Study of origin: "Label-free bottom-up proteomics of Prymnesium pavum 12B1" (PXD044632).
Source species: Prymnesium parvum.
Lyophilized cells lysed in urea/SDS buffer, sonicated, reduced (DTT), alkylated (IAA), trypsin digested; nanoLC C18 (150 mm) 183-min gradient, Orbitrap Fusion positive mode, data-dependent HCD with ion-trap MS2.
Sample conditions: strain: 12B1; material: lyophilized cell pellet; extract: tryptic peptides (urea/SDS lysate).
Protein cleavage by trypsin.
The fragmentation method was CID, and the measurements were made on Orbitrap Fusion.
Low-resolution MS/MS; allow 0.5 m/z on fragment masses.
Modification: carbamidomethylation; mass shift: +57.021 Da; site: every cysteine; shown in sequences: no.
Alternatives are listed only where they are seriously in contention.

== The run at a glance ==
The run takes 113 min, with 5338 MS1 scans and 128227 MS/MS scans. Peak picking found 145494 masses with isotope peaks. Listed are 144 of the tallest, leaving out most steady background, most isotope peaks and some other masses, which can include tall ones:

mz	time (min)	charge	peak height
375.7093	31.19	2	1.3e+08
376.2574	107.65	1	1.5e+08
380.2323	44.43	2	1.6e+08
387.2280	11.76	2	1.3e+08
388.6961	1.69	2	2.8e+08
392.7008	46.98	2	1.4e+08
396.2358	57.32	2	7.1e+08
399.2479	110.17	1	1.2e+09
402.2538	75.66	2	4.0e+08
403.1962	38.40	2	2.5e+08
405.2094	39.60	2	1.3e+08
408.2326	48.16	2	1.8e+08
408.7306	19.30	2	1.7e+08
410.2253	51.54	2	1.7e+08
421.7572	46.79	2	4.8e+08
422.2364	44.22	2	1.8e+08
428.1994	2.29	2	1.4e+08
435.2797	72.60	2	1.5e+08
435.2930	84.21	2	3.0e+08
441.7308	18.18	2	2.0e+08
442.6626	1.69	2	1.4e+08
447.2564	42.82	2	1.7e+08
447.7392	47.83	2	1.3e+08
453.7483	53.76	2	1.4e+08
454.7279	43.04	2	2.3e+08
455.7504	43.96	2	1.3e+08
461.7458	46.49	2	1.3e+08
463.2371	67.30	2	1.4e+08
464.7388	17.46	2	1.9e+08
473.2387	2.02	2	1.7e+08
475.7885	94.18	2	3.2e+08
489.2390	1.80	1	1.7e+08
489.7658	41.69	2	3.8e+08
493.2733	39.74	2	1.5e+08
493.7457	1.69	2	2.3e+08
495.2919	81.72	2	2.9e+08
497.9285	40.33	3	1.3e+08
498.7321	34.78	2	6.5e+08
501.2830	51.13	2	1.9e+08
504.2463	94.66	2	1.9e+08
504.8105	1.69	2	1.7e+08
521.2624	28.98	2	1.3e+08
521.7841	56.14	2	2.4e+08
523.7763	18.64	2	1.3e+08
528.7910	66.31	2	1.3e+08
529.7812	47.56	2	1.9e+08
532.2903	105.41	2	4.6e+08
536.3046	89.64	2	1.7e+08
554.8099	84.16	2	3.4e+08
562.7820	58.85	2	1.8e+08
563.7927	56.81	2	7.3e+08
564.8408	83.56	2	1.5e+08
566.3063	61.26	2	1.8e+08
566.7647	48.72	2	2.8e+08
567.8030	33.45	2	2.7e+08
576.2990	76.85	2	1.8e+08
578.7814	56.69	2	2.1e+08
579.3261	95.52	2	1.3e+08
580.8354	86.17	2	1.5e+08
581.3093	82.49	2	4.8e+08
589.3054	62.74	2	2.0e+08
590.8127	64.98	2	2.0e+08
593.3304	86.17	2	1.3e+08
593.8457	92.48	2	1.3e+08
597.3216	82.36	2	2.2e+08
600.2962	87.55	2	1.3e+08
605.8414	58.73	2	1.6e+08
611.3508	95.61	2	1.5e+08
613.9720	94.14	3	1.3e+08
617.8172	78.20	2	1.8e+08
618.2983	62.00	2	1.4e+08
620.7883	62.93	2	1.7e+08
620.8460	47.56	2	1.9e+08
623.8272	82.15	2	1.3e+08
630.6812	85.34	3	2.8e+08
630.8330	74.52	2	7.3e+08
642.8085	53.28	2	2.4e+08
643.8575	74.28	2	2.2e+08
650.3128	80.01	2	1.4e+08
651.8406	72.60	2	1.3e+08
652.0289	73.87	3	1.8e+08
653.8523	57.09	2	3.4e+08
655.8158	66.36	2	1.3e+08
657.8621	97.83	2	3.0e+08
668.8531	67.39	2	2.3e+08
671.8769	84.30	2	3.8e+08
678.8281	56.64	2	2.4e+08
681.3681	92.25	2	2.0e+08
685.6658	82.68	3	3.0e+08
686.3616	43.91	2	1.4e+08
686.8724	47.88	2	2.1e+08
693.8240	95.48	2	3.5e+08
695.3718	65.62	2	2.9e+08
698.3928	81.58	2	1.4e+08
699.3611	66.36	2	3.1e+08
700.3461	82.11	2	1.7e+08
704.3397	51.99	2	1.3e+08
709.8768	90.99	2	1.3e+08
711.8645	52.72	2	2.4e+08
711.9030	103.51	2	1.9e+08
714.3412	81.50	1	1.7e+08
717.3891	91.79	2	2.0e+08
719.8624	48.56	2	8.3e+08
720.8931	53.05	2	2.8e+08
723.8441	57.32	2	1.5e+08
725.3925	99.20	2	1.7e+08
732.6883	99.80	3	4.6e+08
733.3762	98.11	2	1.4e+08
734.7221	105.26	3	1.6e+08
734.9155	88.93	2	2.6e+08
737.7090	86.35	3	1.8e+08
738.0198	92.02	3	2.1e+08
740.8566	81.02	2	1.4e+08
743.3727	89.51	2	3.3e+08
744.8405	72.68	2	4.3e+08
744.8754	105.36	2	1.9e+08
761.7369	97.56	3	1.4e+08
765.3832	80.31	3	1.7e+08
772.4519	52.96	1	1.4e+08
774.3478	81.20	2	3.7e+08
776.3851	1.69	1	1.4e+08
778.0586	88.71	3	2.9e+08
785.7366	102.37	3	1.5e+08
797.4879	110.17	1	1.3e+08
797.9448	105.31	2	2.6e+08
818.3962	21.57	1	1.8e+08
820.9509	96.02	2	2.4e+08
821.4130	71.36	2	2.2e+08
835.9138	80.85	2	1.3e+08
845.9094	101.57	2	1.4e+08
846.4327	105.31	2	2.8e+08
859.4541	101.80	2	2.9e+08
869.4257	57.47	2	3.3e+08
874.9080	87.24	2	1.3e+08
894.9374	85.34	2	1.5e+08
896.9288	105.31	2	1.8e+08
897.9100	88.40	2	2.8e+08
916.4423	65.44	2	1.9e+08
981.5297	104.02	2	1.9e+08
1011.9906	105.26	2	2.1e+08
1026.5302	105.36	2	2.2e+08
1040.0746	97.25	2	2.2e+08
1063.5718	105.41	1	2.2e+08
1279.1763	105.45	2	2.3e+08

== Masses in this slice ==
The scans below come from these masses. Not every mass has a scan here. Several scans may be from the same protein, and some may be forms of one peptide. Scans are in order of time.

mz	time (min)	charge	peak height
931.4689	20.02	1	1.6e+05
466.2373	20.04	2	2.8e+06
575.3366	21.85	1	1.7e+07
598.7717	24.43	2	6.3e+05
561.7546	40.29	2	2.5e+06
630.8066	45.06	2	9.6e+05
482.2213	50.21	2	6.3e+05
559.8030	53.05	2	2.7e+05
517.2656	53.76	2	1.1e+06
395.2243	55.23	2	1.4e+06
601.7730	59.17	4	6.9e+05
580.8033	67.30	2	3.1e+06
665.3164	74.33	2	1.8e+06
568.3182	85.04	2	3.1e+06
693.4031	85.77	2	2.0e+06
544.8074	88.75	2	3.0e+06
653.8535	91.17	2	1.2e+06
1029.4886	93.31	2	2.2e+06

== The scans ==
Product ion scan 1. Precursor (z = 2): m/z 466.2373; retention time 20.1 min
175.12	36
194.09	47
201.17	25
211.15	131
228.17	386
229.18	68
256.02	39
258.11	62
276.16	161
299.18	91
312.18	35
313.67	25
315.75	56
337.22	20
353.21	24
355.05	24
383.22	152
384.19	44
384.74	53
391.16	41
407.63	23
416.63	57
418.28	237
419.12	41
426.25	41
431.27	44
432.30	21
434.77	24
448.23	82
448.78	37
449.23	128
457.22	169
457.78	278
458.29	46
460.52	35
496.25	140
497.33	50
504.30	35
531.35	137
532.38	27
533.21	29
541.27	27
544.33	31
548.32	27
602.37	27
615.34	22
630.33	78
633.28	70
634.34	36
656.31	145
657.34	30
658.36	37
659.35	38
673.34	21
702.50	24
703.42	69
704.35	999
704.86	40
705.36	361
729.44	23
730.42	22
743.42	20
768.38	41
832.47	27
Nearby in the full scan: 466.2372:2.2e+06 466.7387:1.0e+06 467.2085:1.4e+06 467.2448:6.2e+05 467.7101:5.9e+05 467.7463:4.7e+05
Peptide call: VQAEIDEK - almost certain
Matched peaks: 211.15 b_2-NH3, 228.17 b_2, 258.11 y_2-H2O, 276.16 y_2, 299.18 b_3, 391.16 y_3, 457.22 precursor-H2O++, 504.30 y_4, 541.27 b_5, 615.34 y_5-H2O, 633.28 y_5, 634.34 y_5 13C, 656.31 b_6, 657.34 b_6 13C, 704.35 y_6, 768.38 b_7-NH3, 832.47 y_7

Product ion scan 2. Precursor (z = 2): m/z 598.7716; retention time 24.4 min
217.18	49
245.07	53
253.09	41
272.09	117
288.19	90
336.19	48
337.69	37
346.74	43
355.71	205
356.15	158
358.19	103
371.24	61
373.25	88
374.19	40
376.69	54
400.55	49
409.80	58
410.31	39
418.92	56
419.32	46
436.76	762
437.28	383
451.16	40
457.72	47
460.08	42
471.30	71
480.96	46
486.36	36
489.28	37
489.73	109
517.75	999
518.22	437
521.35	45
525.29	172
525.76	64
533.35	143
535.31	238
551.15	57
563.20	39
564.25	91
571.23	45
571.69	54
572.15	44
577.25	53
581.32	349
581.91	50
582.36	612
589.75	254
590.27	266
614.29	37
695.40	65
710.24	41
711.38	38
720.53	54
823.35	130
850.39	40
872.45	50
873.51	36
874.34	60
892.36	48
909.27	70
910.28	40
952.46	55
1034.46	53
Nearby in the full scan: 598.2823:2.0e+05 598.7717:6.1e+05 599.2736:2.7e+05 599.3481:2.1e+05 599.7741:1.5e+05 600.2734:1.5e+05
Peptide call: FPEGASSSEASK - highly likely
Matched peaks: 245.07 b_2, 288.19 y_3-NH3, 356.15 b_3-H2O, 521.35 y_5, 525.29 y_11++, 571.23 b_6-H2O, 589.75 precursor-H2O++, 695.40 y_7, 823.35 y_9, 874.34 b_9-H2O, 892.36 b_9, 952.46 y_10

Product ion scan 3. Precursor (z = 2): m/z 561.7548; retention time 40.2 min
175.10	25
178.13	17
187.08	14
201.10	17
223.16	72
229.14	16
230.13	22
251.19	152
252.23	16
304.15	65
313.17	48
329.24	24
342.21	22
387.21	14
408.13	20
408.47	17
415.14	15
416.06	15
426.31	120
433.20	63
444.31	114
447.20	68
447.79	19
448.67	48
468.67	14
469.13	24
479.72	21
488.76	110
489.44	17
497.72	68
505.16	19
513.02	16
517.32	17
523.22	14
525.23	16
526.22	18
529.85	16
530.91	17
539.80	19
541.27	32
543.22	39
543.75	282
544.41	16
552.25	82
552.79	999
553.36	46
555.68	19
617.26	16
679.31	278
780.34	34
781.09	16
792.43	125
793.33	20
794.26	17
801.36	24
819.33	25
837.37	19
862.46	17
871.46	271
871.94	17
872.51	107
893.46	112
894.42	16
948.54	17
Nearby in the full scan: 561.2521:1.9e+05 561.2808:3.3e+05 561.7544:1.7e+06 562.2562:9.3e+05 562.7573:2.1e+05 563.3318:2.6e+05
Peptide call: AGTTLDMEER - almost certain
Matched peaks: 175.10 y_1, 230.13 b_3, 304.15 y_2, 313.17 b_4-H2O, 426.31 b_5-H2O, 433.20 y_3, 444.31 b_5, 447.20 y_7++, 488.76 y_8-H2O++, 497.72 y_8++, 541.27 b_6-H2O, 552.79 precursor-H2O++, 679.31 y_5, 792.43 y_6, 793.33 y_6 13C, 801.36 b_8-H2O, 819.33 b_8, 893.46 y_7, 894.42 y_7 13C

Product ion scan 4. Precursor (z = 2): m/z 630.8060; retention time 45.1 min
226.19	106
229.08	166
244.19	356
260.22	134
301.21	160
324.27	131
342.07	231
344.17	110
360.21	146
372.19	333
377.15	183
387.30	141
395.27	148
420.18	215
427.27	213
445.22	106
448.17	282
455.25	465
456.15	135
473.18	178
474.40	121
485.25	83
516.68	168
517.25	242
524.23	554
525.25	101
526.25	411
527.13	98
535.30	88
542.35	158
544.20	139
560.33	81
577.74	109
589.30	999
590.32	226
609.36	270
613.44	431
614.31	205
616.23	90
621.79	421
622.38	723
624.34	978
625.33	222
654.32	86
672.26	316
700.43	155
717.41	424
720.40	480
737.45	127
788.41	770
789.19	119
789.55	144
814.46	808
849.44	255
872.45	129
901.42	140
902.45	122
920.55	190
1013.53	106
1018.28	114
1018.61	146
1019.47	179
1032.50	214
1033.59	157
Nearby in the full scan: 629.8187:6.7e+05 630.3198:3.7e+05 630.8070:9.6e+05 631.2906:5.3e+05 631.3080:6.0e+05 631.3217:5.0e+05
Peptide call: EVMIAQPEDTK - almost certain
Matched peaks: 229.08 b_2, 342.07 b_3-H2O, 360.21 b_3, 445.22 a_4, 455.25 b_4-H2O, 456.15 b_4-H2O 13C, 473.18 b_4, 526.25 b_5-H2O, 527.13 b_5-H2O 13C, 544.20 b_5, 589.30 y_5, 590.32 y_5 13C, 621.79 precursor-H2O++, 654.32 b_6-H2O, 672.26 b_6, 717.41 y_6, 788.41 y_7, 901.42 y_8, 1013.53 b_9, 1032.50 y_9, 1033.59 y_9 13C

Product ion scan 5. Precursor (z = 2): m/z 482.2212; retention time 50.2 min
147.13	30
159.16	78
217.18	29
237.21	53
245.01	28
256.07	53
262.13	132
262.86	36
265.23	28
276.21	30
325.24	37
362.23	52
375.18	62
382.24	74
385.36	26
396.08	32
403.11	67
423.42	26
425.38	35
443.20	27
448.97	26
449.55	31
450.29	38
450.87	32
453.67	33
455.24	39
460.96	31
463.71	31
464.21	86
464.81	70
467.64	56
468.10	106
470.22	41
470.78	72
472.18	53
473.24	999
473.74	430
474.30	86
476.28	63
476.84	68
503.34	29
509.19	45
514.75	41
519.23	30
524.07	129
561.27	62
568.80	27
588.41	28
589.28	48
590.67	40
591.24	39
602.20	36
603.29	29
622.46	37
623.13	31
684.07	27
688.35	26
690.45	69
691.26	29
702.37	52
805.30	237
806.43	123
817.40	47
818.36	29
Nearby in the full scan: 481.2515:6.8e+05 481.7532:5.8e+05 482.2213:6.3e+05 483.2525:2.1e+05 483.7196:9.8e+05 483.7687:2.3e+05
Peptide call: GTDEWLDK - almost certain
Matched peaks: 147.13 y_1, 256.07 b_3-H2O, 262.13 y_2, 375.18 y_3, 403.11 b_4, 473.24 precursor-H2O++, 561.27 y_4, 589.28 b_5, 702.37 b_6, 805.30 y_6, 806.43 y_6 13C, 817.40 b_7, 818.36 b_7 13C

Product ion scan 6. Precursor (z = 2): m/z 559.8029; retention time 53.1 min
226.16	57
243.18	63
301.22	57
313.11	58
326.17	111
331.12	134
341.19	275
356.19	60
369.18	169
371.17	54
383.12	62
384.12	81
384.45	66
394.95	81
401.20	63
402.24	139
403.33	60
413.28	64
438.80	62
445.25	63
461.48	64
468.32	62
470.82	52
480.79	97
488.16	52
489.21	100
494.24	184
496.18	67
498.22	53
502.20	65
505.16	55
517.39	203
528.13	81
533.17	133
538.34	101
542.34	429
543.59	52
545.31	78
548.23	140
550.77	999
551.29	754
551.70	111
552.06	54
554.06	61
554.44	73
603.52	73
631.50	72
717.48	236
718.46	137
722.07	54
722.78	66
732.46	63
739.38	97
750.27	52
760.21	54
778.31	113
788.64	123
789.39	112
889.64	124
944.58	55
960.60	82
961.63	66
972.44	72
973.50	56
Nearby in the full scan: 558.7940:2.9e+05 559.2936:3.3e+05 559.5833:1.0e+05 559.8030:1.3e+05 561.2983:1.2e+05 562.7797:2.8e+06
Peptide call: SAATASLEQLK - almost certain
Matched peaks: 243.18 y_2-NH3, 313.11 b_4-H2O, 331.12 b_4, 384.12 b_5-H2O, 394.95 y_7++, 402.24 b_5, 480.79 y_9++, 489.21 b_6, 517.39 y_4, 550.77 precursor-H2O++, 717.48 y_6, 718.46 y_6 13C, 788.64 y_7, 889.64 y_8, 944.58 a_10, 960.60 y_9, 972.44 b_10, 973.50 b_10 13C

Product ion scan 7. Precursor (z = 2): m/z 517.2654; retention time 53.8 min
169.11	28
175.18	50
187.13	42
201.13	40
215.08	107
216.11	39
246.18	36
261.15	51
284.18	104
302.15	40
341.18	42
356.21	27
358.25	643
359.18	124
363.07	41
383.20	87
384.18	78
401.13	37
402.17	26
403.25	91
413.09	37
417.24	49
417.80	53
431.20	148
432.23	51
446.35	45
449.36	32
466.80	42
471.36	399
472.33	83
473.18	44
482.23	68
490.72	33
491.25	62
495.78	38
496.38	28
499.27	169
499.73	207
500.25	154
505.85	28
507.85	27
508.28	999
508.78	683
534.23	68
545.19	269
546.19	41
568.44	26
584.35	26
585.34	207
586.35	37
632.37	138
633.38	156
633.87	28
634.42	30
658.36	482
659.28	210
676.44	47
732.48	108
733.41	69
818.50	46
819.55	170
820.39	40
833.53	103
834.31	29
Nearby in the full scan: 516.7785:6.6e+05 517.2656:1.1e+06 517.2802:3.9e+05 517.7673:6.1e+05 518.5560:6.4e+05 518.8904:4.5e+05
Peptide call: EATFNLPNK - highly likely
Matched peaks: 201.13 b_2, 261.15 y_2, 284.18 b_3-H2O, 302.15 b_3, 358.25 y_3, 359.18 y_3 13C, 431.20 b_4-H2O, 432.23 b_4-H2O 13C, 449.36 b_4, 471.36 y_4, 472.33 y_4 13C, 508.28 precursor-H2O++, 568.44 y_5-NH3, 585.34 y_5, 586.35 y_5 13C, 658.36 b_6-H2O, 659.28 b_6-H2O 13C, 676.44 b_6, 732.48 y_6, 833.53 y_7

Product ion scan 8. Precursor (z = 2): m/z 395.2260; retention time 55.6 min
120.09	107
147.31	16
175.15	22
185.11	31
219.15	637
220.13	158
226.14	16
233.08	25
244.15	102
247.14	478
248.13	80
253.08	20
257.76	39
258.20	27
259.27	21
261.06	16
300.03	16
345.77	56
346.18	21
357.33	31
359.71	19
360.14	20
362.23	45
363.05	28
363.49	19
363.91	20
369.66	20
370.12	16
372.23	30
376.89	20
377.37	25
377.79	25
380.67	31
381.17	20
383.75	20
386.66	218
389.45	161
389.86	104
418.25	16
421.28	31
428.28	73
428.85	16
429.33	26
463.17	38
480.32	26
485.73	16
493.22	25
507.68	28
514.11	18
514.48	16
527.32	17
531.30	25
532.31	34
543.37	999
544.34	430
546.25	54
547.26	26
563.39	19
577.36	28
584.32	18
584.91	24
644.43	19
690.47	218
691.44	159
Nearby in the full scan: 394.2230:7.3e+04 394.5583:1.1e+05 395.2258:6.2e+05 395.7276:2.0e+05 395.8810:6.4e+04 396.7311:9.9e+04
Peptide call: VFDALPK - almost certain
Matched peaks: 120.09 immonium F, 219.15 a_2, 244.15 y_2, 247.14 b_2, 357.33 y_3, 362.23 b_3, 428.28 y_4, 543.37 y_5, 544.34 y_5 13C, 546.25 b_5, 547.26 b_5 13C, 690.47 y_6

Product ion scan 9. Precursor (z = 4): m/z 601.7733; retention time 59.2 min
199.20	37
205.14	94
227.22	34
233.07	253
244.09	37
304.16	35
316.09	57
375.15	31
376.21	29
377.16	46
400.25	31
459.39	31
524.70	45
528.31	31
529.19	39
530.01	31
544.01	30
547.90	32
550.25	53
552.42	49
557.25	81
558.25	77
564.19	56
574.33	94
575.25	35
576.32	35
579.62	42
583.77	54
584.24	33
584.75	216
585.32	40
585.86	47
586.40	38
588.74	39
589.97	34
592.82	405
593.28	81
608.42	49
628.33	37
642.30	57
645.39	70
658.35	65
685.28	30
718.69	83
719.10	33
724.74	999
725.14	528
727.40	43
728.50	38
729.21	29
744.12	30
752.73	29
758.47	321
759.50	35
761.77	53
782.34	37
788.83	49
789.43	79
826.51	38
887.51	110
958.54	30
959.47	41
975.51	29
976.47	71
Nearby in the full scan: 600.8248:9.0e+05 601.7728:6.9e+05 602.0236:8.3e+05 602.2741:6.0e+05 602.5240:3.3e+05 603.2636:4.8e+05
Peptide call: MTPDHPELAELAEGNNGAADHSK - almost certain
Matched peaks: 205.14 a_2, 233.07 b_2, 550.25 y_11++, 557.25 y_5, 564.19 b_5-H2O, 628.33 y_6, 642.30 y_13++, 685.28 y_7, 725.14 y_21+++, 758.47 y_22+++

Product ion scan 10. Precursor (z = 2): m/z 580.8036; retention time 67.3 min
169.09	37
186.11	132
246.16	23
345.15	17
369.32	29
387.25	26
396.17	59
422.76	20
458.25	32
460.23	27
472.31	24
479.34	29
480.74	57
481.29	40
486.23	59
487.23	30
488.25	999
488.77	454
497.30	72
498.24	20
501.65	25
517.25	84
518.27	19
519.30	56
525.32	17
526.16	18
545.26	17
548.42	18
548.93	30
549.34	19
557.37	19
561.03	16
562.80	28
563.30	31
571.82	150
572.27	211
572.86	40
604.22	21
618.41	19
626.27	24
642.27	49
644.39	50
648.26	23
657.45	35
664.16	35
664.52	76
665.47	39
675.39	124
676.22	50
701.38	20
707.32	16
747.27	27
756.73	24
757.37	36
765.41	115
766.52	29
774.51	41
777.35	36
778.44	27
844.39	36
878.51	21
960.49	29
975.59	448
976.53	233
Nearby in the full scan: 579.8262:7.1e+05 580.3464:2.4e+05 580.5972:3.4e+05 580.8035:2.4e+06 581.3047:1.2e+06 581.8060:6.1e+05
Peptide call: GQPLTFGDVAR - almost certain
Matched peaks: 169.09 b_2-NH3, 186.11 b_2, 246.16 y_2, 396.17 b_4, 460.23 y_4, 488.25 y_9++, 497.30 b_5, 498.24 b_5 13C, 517.25 y_5, 518.27 y_5 13C, 571.82 precursor-H2O++, 626.27 b_6-H2O, 644.39 b_6, 701.38 b_7, 765.41 y_7, 766.52 y_7 13C, 878.51 y_8, 975.59 y_9, 976.53 y_9 13C

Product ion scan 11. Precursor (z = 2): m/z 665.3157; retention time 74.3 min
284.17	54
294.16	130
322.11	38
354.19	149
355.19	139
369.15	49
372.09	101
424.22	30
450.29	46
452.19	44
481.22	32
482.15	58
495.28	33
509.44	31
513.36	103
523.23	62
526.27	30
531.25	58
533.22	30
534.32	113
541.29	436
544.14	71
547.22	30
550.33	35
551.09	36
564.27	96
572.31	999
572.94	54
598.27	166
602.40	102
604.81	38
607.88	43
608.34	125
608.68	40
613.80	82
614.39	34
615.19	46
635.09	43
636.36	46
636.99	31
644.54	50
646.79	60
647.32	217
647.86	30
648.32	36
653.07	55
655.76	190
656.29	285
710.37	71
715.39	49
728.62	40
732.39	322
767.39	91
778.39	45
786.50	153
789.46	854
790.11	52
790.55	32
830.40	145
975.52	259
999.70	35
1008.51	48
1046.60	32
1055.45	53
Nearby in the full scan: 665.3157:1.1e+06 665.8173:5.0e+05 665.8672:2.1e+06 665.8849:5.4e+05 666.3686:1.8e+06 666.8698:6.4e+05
Peptide call: DAPAWGPNAQFR - almost certain
Matched peaks: 284.17 b_3, 322.11 y_2, 355.19 b_4, 450.29 y_3, 513.36 a_5, 523.23 b_5-H2O, 541.29 b_5, 572.31 y_10++, 598.27 b_6, 607.88 y_11++, 656.29 precursor-H2O++, 715.39 y_6-NH3, 732.39 y_6, 789.46 y_7, 975.52 y_8, 1008.51 b_10, 1046.60 y_9

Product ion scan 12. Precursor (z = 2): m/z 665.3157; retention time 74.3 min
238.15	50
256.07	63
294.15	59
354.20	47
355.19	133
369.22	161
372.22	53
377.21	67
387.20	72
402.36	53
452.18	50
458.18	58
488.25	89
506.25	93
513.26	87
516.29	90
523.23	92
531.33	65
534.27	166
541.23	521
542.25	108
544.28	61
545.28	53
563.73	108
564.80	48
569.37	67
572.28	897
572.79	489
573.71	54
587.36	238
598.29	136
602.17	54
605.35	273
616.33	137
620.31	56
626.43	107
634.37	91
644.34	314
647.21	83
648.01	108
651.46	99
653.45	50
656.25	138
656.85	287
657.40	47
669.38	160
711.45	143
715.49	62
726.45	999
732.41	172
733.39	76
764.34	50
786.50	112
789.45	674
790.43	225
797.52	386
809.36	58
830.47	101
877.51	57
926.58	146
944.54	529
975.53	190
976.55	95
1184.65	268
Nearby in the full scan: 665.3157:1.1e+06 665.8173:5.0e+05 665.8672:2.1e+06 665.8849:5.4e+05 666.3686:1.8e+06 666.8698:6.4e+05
The same precursor as scan 11 and at about the same time. The peaks in common include that scan's b_4, b_5, b_6, y_6, y_7, y_8 and y_10++.
Peptide call: DAPAWGPNAQFR - highly likely
Matched peaks: 256.07 a_3, 355.19 b_4, 488.25 y_8++, 513.26 a_5, 523.23 b_5-H2O, 541.23 b_5, 542.25 b_5 13C, 572.28 y_10++, 598.29 b_6, 656.25 precursor-H2O++, 715.49 y_6-NH3, 732.41 y_6, 733.39 y_6 13C, 789.45 y_7, 790.43 y_7 13C, 809.36 b_8, 975.53 y_8, 976.55 y_8 13C

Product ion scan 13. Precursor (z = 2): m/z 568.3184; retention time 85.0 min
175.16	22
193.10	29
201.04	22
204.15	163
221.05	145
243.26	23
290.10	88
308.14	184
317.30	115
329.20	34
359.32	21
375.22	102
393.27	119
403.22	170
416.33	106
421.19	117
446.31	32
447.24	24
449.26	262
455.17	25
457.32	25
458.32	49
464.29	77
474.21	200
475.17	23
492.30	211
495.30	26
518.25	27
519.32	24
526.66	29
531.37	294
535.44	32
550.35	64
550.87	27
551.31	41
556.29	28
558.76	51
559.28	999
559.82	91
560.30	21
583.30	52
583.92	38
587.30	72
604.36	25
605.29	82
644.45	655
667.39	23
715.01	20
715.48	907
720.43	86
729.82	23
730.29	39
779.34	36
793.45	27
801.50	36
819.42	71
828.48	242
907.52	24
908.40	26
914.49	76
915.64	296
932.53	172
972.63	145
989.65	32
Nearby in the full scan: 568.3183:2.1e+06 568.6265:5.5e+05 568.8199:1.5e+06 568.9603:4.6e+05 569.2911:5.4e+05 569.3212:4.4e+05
Peptide call: YGSLALDVIGK - almost certain
Matched peaks: 193.10 a_2, 204.15 y_2, 221.05 b_2, 290.10 b_3-H2O, 308.14 b_3, 317.30 y_3, 393.27 a_4, 403.22 b_4-H2O, 416.33 y_4, 421.19 b_4, 458.32 y_9++, 464.29 a_5, 474.21 b_5-H2O, 475.17 b_5-H2O 13C, 492.30 b_5, 531.37 y_5, 559.28 precursor-H2O++, 587.30 b_6-H2O, 605.29 b_6, 644.45 y_6, 715.48 y_7, 720.43 b_7, 801.50 b_8-H2O, 819.42 b_8, 828.48 y_8, 914.49 b_9-H2O, 915.64 y_9, 932.53 b_9, 972.63 y_10, 989.65 b_10

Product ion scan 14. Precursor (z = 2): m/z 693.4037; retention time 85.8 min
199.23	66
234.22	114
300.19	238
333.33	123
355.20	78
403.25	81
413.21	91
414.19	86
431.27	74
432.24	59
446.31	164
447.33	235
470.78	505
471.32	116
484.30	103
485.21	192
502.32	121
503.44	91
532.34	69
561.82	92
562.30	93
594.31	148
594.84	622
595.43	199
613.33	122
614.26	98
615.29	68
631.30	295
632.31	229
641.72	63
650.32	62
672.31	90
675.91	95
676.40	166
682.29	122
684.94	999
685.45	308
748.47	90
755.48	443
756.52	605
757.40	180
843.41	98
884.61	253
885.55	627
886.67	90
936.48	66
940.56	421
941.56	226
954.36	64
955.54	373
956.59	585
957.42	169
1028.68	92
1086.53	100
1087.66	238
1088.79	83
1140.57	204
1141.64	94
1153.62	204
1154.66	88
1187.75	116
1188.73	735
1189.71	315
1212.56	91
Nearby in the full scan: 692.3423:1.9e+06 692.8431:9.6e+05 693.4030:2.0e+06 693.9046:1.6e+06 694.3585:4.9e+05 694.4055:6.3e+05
Peptide call: VVTMAEPVILVSK - almost certain
Matched peaks: 199.23 b_2, 234.22 y_2, 300.19 b_3, 333.33 y_3, 403.25 a_4, 413.21 b_4-H2O, 431.27 b_4, 446.31 y_4, 484.30 b_5-H2O, 502.32 b_5, 594.31 y_11++, 613.33 b_6-H2O, 631.30 b_6, 755.48 y_7, 884.61 y_8, 940.56 b_9, 941.56 b_9 13C, 955.54 y_9, 1086.53 y_10, 1187.75 y_11

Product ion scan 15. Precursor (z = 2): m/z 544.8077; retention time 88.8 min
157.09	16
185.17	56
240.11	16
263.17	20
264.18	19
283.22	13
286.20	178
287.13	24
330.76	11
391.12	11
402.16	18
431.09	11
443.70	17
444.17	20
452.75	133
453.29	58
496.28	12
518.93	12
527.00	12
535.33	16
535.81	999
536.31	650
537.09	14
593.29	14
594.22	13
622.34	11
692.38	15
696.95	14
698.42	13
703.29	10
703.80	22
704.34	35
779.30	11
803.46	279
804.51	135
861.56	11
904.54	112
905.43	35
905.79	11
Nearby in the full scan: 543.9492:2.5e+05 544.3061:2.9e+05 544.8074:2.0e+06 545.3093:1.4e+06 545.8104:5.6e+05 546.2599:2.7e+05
Peptide call: ALTPLPYWK - about even
Matched peaks: 185.17 b_2, 286.20 b_3, 452.75 y_7++, 535.81 precursor-H2O++, 803.46 y_6, 804.51 y_6 13C, 904.54 y_7, 905.43 y_7 13C

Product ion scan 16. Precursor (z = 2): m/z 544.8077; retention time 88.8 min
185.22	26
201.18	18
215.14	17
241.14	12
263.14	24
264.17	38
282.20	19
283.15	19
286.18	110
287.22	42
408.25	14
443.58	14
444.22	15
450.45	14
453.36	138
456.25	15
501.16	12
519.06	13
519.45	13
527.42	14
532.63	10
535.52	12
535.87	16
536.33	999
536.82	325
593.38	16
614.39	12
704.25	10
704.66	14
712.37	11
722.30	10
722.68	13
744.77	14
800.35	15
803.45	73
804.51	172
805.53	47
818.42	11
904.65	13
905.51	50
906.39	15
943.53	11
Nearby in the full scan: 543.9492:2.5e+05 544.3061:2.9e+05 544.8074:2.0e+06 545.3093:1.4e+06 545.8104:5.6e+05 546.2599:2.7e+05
Peptide call: unidentified

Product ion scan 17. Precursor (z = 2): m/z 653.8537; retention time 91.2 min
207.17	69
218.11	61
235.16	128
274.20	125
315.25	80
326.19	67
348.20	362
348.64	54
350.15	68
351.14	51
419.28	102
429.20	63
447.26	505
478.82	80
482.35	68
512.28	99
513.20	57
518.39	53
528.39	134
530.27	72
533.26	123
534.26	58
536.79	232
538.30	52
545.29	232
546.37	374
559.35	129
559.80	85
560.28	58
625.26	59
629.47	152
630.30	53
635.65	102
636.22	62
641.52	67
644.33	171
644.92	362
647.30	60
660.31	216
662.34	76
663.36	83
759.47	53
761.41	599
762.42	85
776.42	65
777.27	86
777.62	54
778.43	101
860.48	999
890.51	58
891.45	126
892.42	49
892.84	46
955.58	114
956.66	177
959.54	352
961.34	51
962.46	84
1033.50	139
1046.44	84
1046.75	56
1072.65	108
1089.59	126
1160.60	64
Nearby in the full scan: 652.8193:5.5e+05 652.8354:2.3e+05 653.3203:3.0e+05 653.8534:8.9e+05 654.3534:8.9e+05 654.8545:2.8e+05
Peptide call: SFLVVTDPMVAK - almost certain
Matched peaks: 207.17 a_2, 235.16 b_2, 348.20 b_3, 419.28 a_4, 429.20 b_4-H2O, 447.26 b_4, 518.39 a_5, 528.39 b_5-H2O or y_5-NH3, 536.79 y_10++, 545.29 y_5, 546.37 b_5, 629.47 b_6-H2O, 630.30 b_6-H2O 13C, 644.92 precursor-H2O++, 647.30 b_6, 660.31 y_6, 761.41 y_7, 762.42 b_7, 860.48 y_8, 959.54 y_9, 1072.65 y_10, 1089.59 b_10, 1160.60 b_11

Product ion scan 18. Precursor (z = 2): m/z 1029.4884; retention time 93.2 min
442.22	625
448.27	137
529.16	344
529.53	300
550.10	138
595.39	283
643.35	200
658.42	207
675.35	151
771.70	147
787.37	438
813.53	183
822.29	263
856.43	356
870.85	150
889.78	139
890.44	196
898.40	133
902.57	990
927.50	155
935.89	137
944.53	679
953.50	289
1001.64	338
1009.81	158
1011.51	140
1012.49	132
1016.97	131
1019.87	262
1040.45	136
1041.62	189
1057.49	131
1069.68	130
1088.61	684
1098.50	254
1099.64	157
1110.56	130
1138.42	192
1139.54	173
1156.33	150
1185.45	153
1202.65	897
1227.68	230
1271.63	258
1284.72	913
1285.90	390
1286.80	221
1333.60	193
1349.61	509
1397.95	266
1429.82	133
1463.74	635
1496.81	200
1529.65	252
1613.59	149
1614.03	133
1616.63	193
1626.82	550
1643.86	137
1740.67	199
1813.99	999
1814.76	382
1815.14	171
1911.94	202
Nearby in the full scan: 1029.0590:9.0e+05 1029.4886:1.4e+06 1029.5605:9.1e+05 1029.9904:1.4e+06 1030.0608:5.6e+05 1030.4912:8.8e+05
Peptide call: AVFNYNFNSVDEESPVVK - almost certain
Matched peaks: 442.22 y_4, 529.16 y_5, 595.39 b_5, 658.42 y_6, 675.35 y_12++, 787.37 y_7, 856.43 b_7, 902.57 y_8, 944.53 y_16++, 953.50 b_8-NH3, 1001.64 y_9, 1040.45 b_9-NH3, 1057.49 b_9, 1088.61 y_10, 1202.65 y_11, 1271.63 b_11, 1349.61 y_12, 1463.74 y_13, 1529.65 b_13, 1616.63 b_14, 1626.82 y_14, 1740.67 y_15, 1911.94 b_17

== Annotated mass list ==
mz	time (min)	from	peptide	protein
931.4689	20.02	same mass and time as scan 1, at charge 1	VQAEIDEK	Uncharacterized protein (A0AB34IP03)
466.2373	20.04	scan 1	VQAEIDEK	Uncharacterized protein (A0AB34IP03)
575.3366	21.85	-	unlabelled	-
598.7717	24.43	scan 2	FPEGASSSEASK	Uncharacterized protein (A0AB34IP03)
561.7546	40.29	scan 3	AGTTLDMEER	Uncharacterized protein (A0AB34IP03)
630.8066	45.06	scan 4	EVMIAQPEDTK	NAD-dependent epimerase/dehydratase domain-containing protein (A0AB34K807)
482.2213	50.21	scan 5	GTDEWLDK	NAD-dependent epimerase/dehydratase domain-containing protein (A0AB34K807)
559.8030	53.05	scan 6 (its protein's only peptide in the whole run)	SAATASLEQLK	Exportin-T (A0AB34K193) (rests on one peptide)
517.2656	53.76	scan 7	EATFNLPNK	NAD-dependent epimerase/dehydratase domain-containing protein (A0AB34K807)
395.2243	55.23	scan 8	VFDALPK	NAD-dependent epimerase/dehydratase domain-containing protein (A0AB34K807)
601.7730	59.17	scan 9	MTPDHPELAELAEGNNGAADHSK	NAD-dependent epimerase/dehydratase domain-containing protein (A0AB34K807)
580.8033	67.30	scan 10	GQPLTFGDVAR	Uncharacterized protein (A0AB34IP03)
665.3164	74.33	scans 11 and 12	DAPAWGPNAQFR	NAD-dependent epimerase/dehydratase domain-containing protein (A0AB34K807)
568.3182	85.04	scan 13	YGSLALDVIGK	Uncharacterized protein (A0AB34IP03)
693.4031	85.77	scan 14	VVTMAEPVILVSK	NAD-dependent epimerase/dehydratase domain-containing protein (A0AB34K807)
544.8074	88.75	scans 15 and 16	ALTPLPYWK (uncertain)	Uncharacterized protein (A0AB34IP03), if the peptide is right
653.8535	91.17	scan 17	SFLVVTDPMVAK	Uncharacterized protein (A0AB34IP03)
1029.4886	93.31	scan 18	AVFNYNFNSVDEESPVVK	Uncharacterized protein (A0AB34IP03)

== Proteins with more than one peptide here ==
- Scans 1, 2, 3, 10, 13, 17 and 18: 7 peptides of Uncharacterized protein (AB1Y20_012278, A0AB34IP03). These scans cover residues 112-122, 179-190, 265-303, 434-441 and 644-655 of its 660 residues. Scan 15 may belong here too.
- Scans 4, 5, 7, 8, 9, 11, 12 and 14: 7 peptides of NAD-dependent epimerase/dehydratase domain-containing protein (AB1Y20_001196, A0AB34K807). These scans cover residues 656-667, 680-686, 732-754, 932-940, 989-996, 999-1009 and 1147-1159 of its 1212 residues.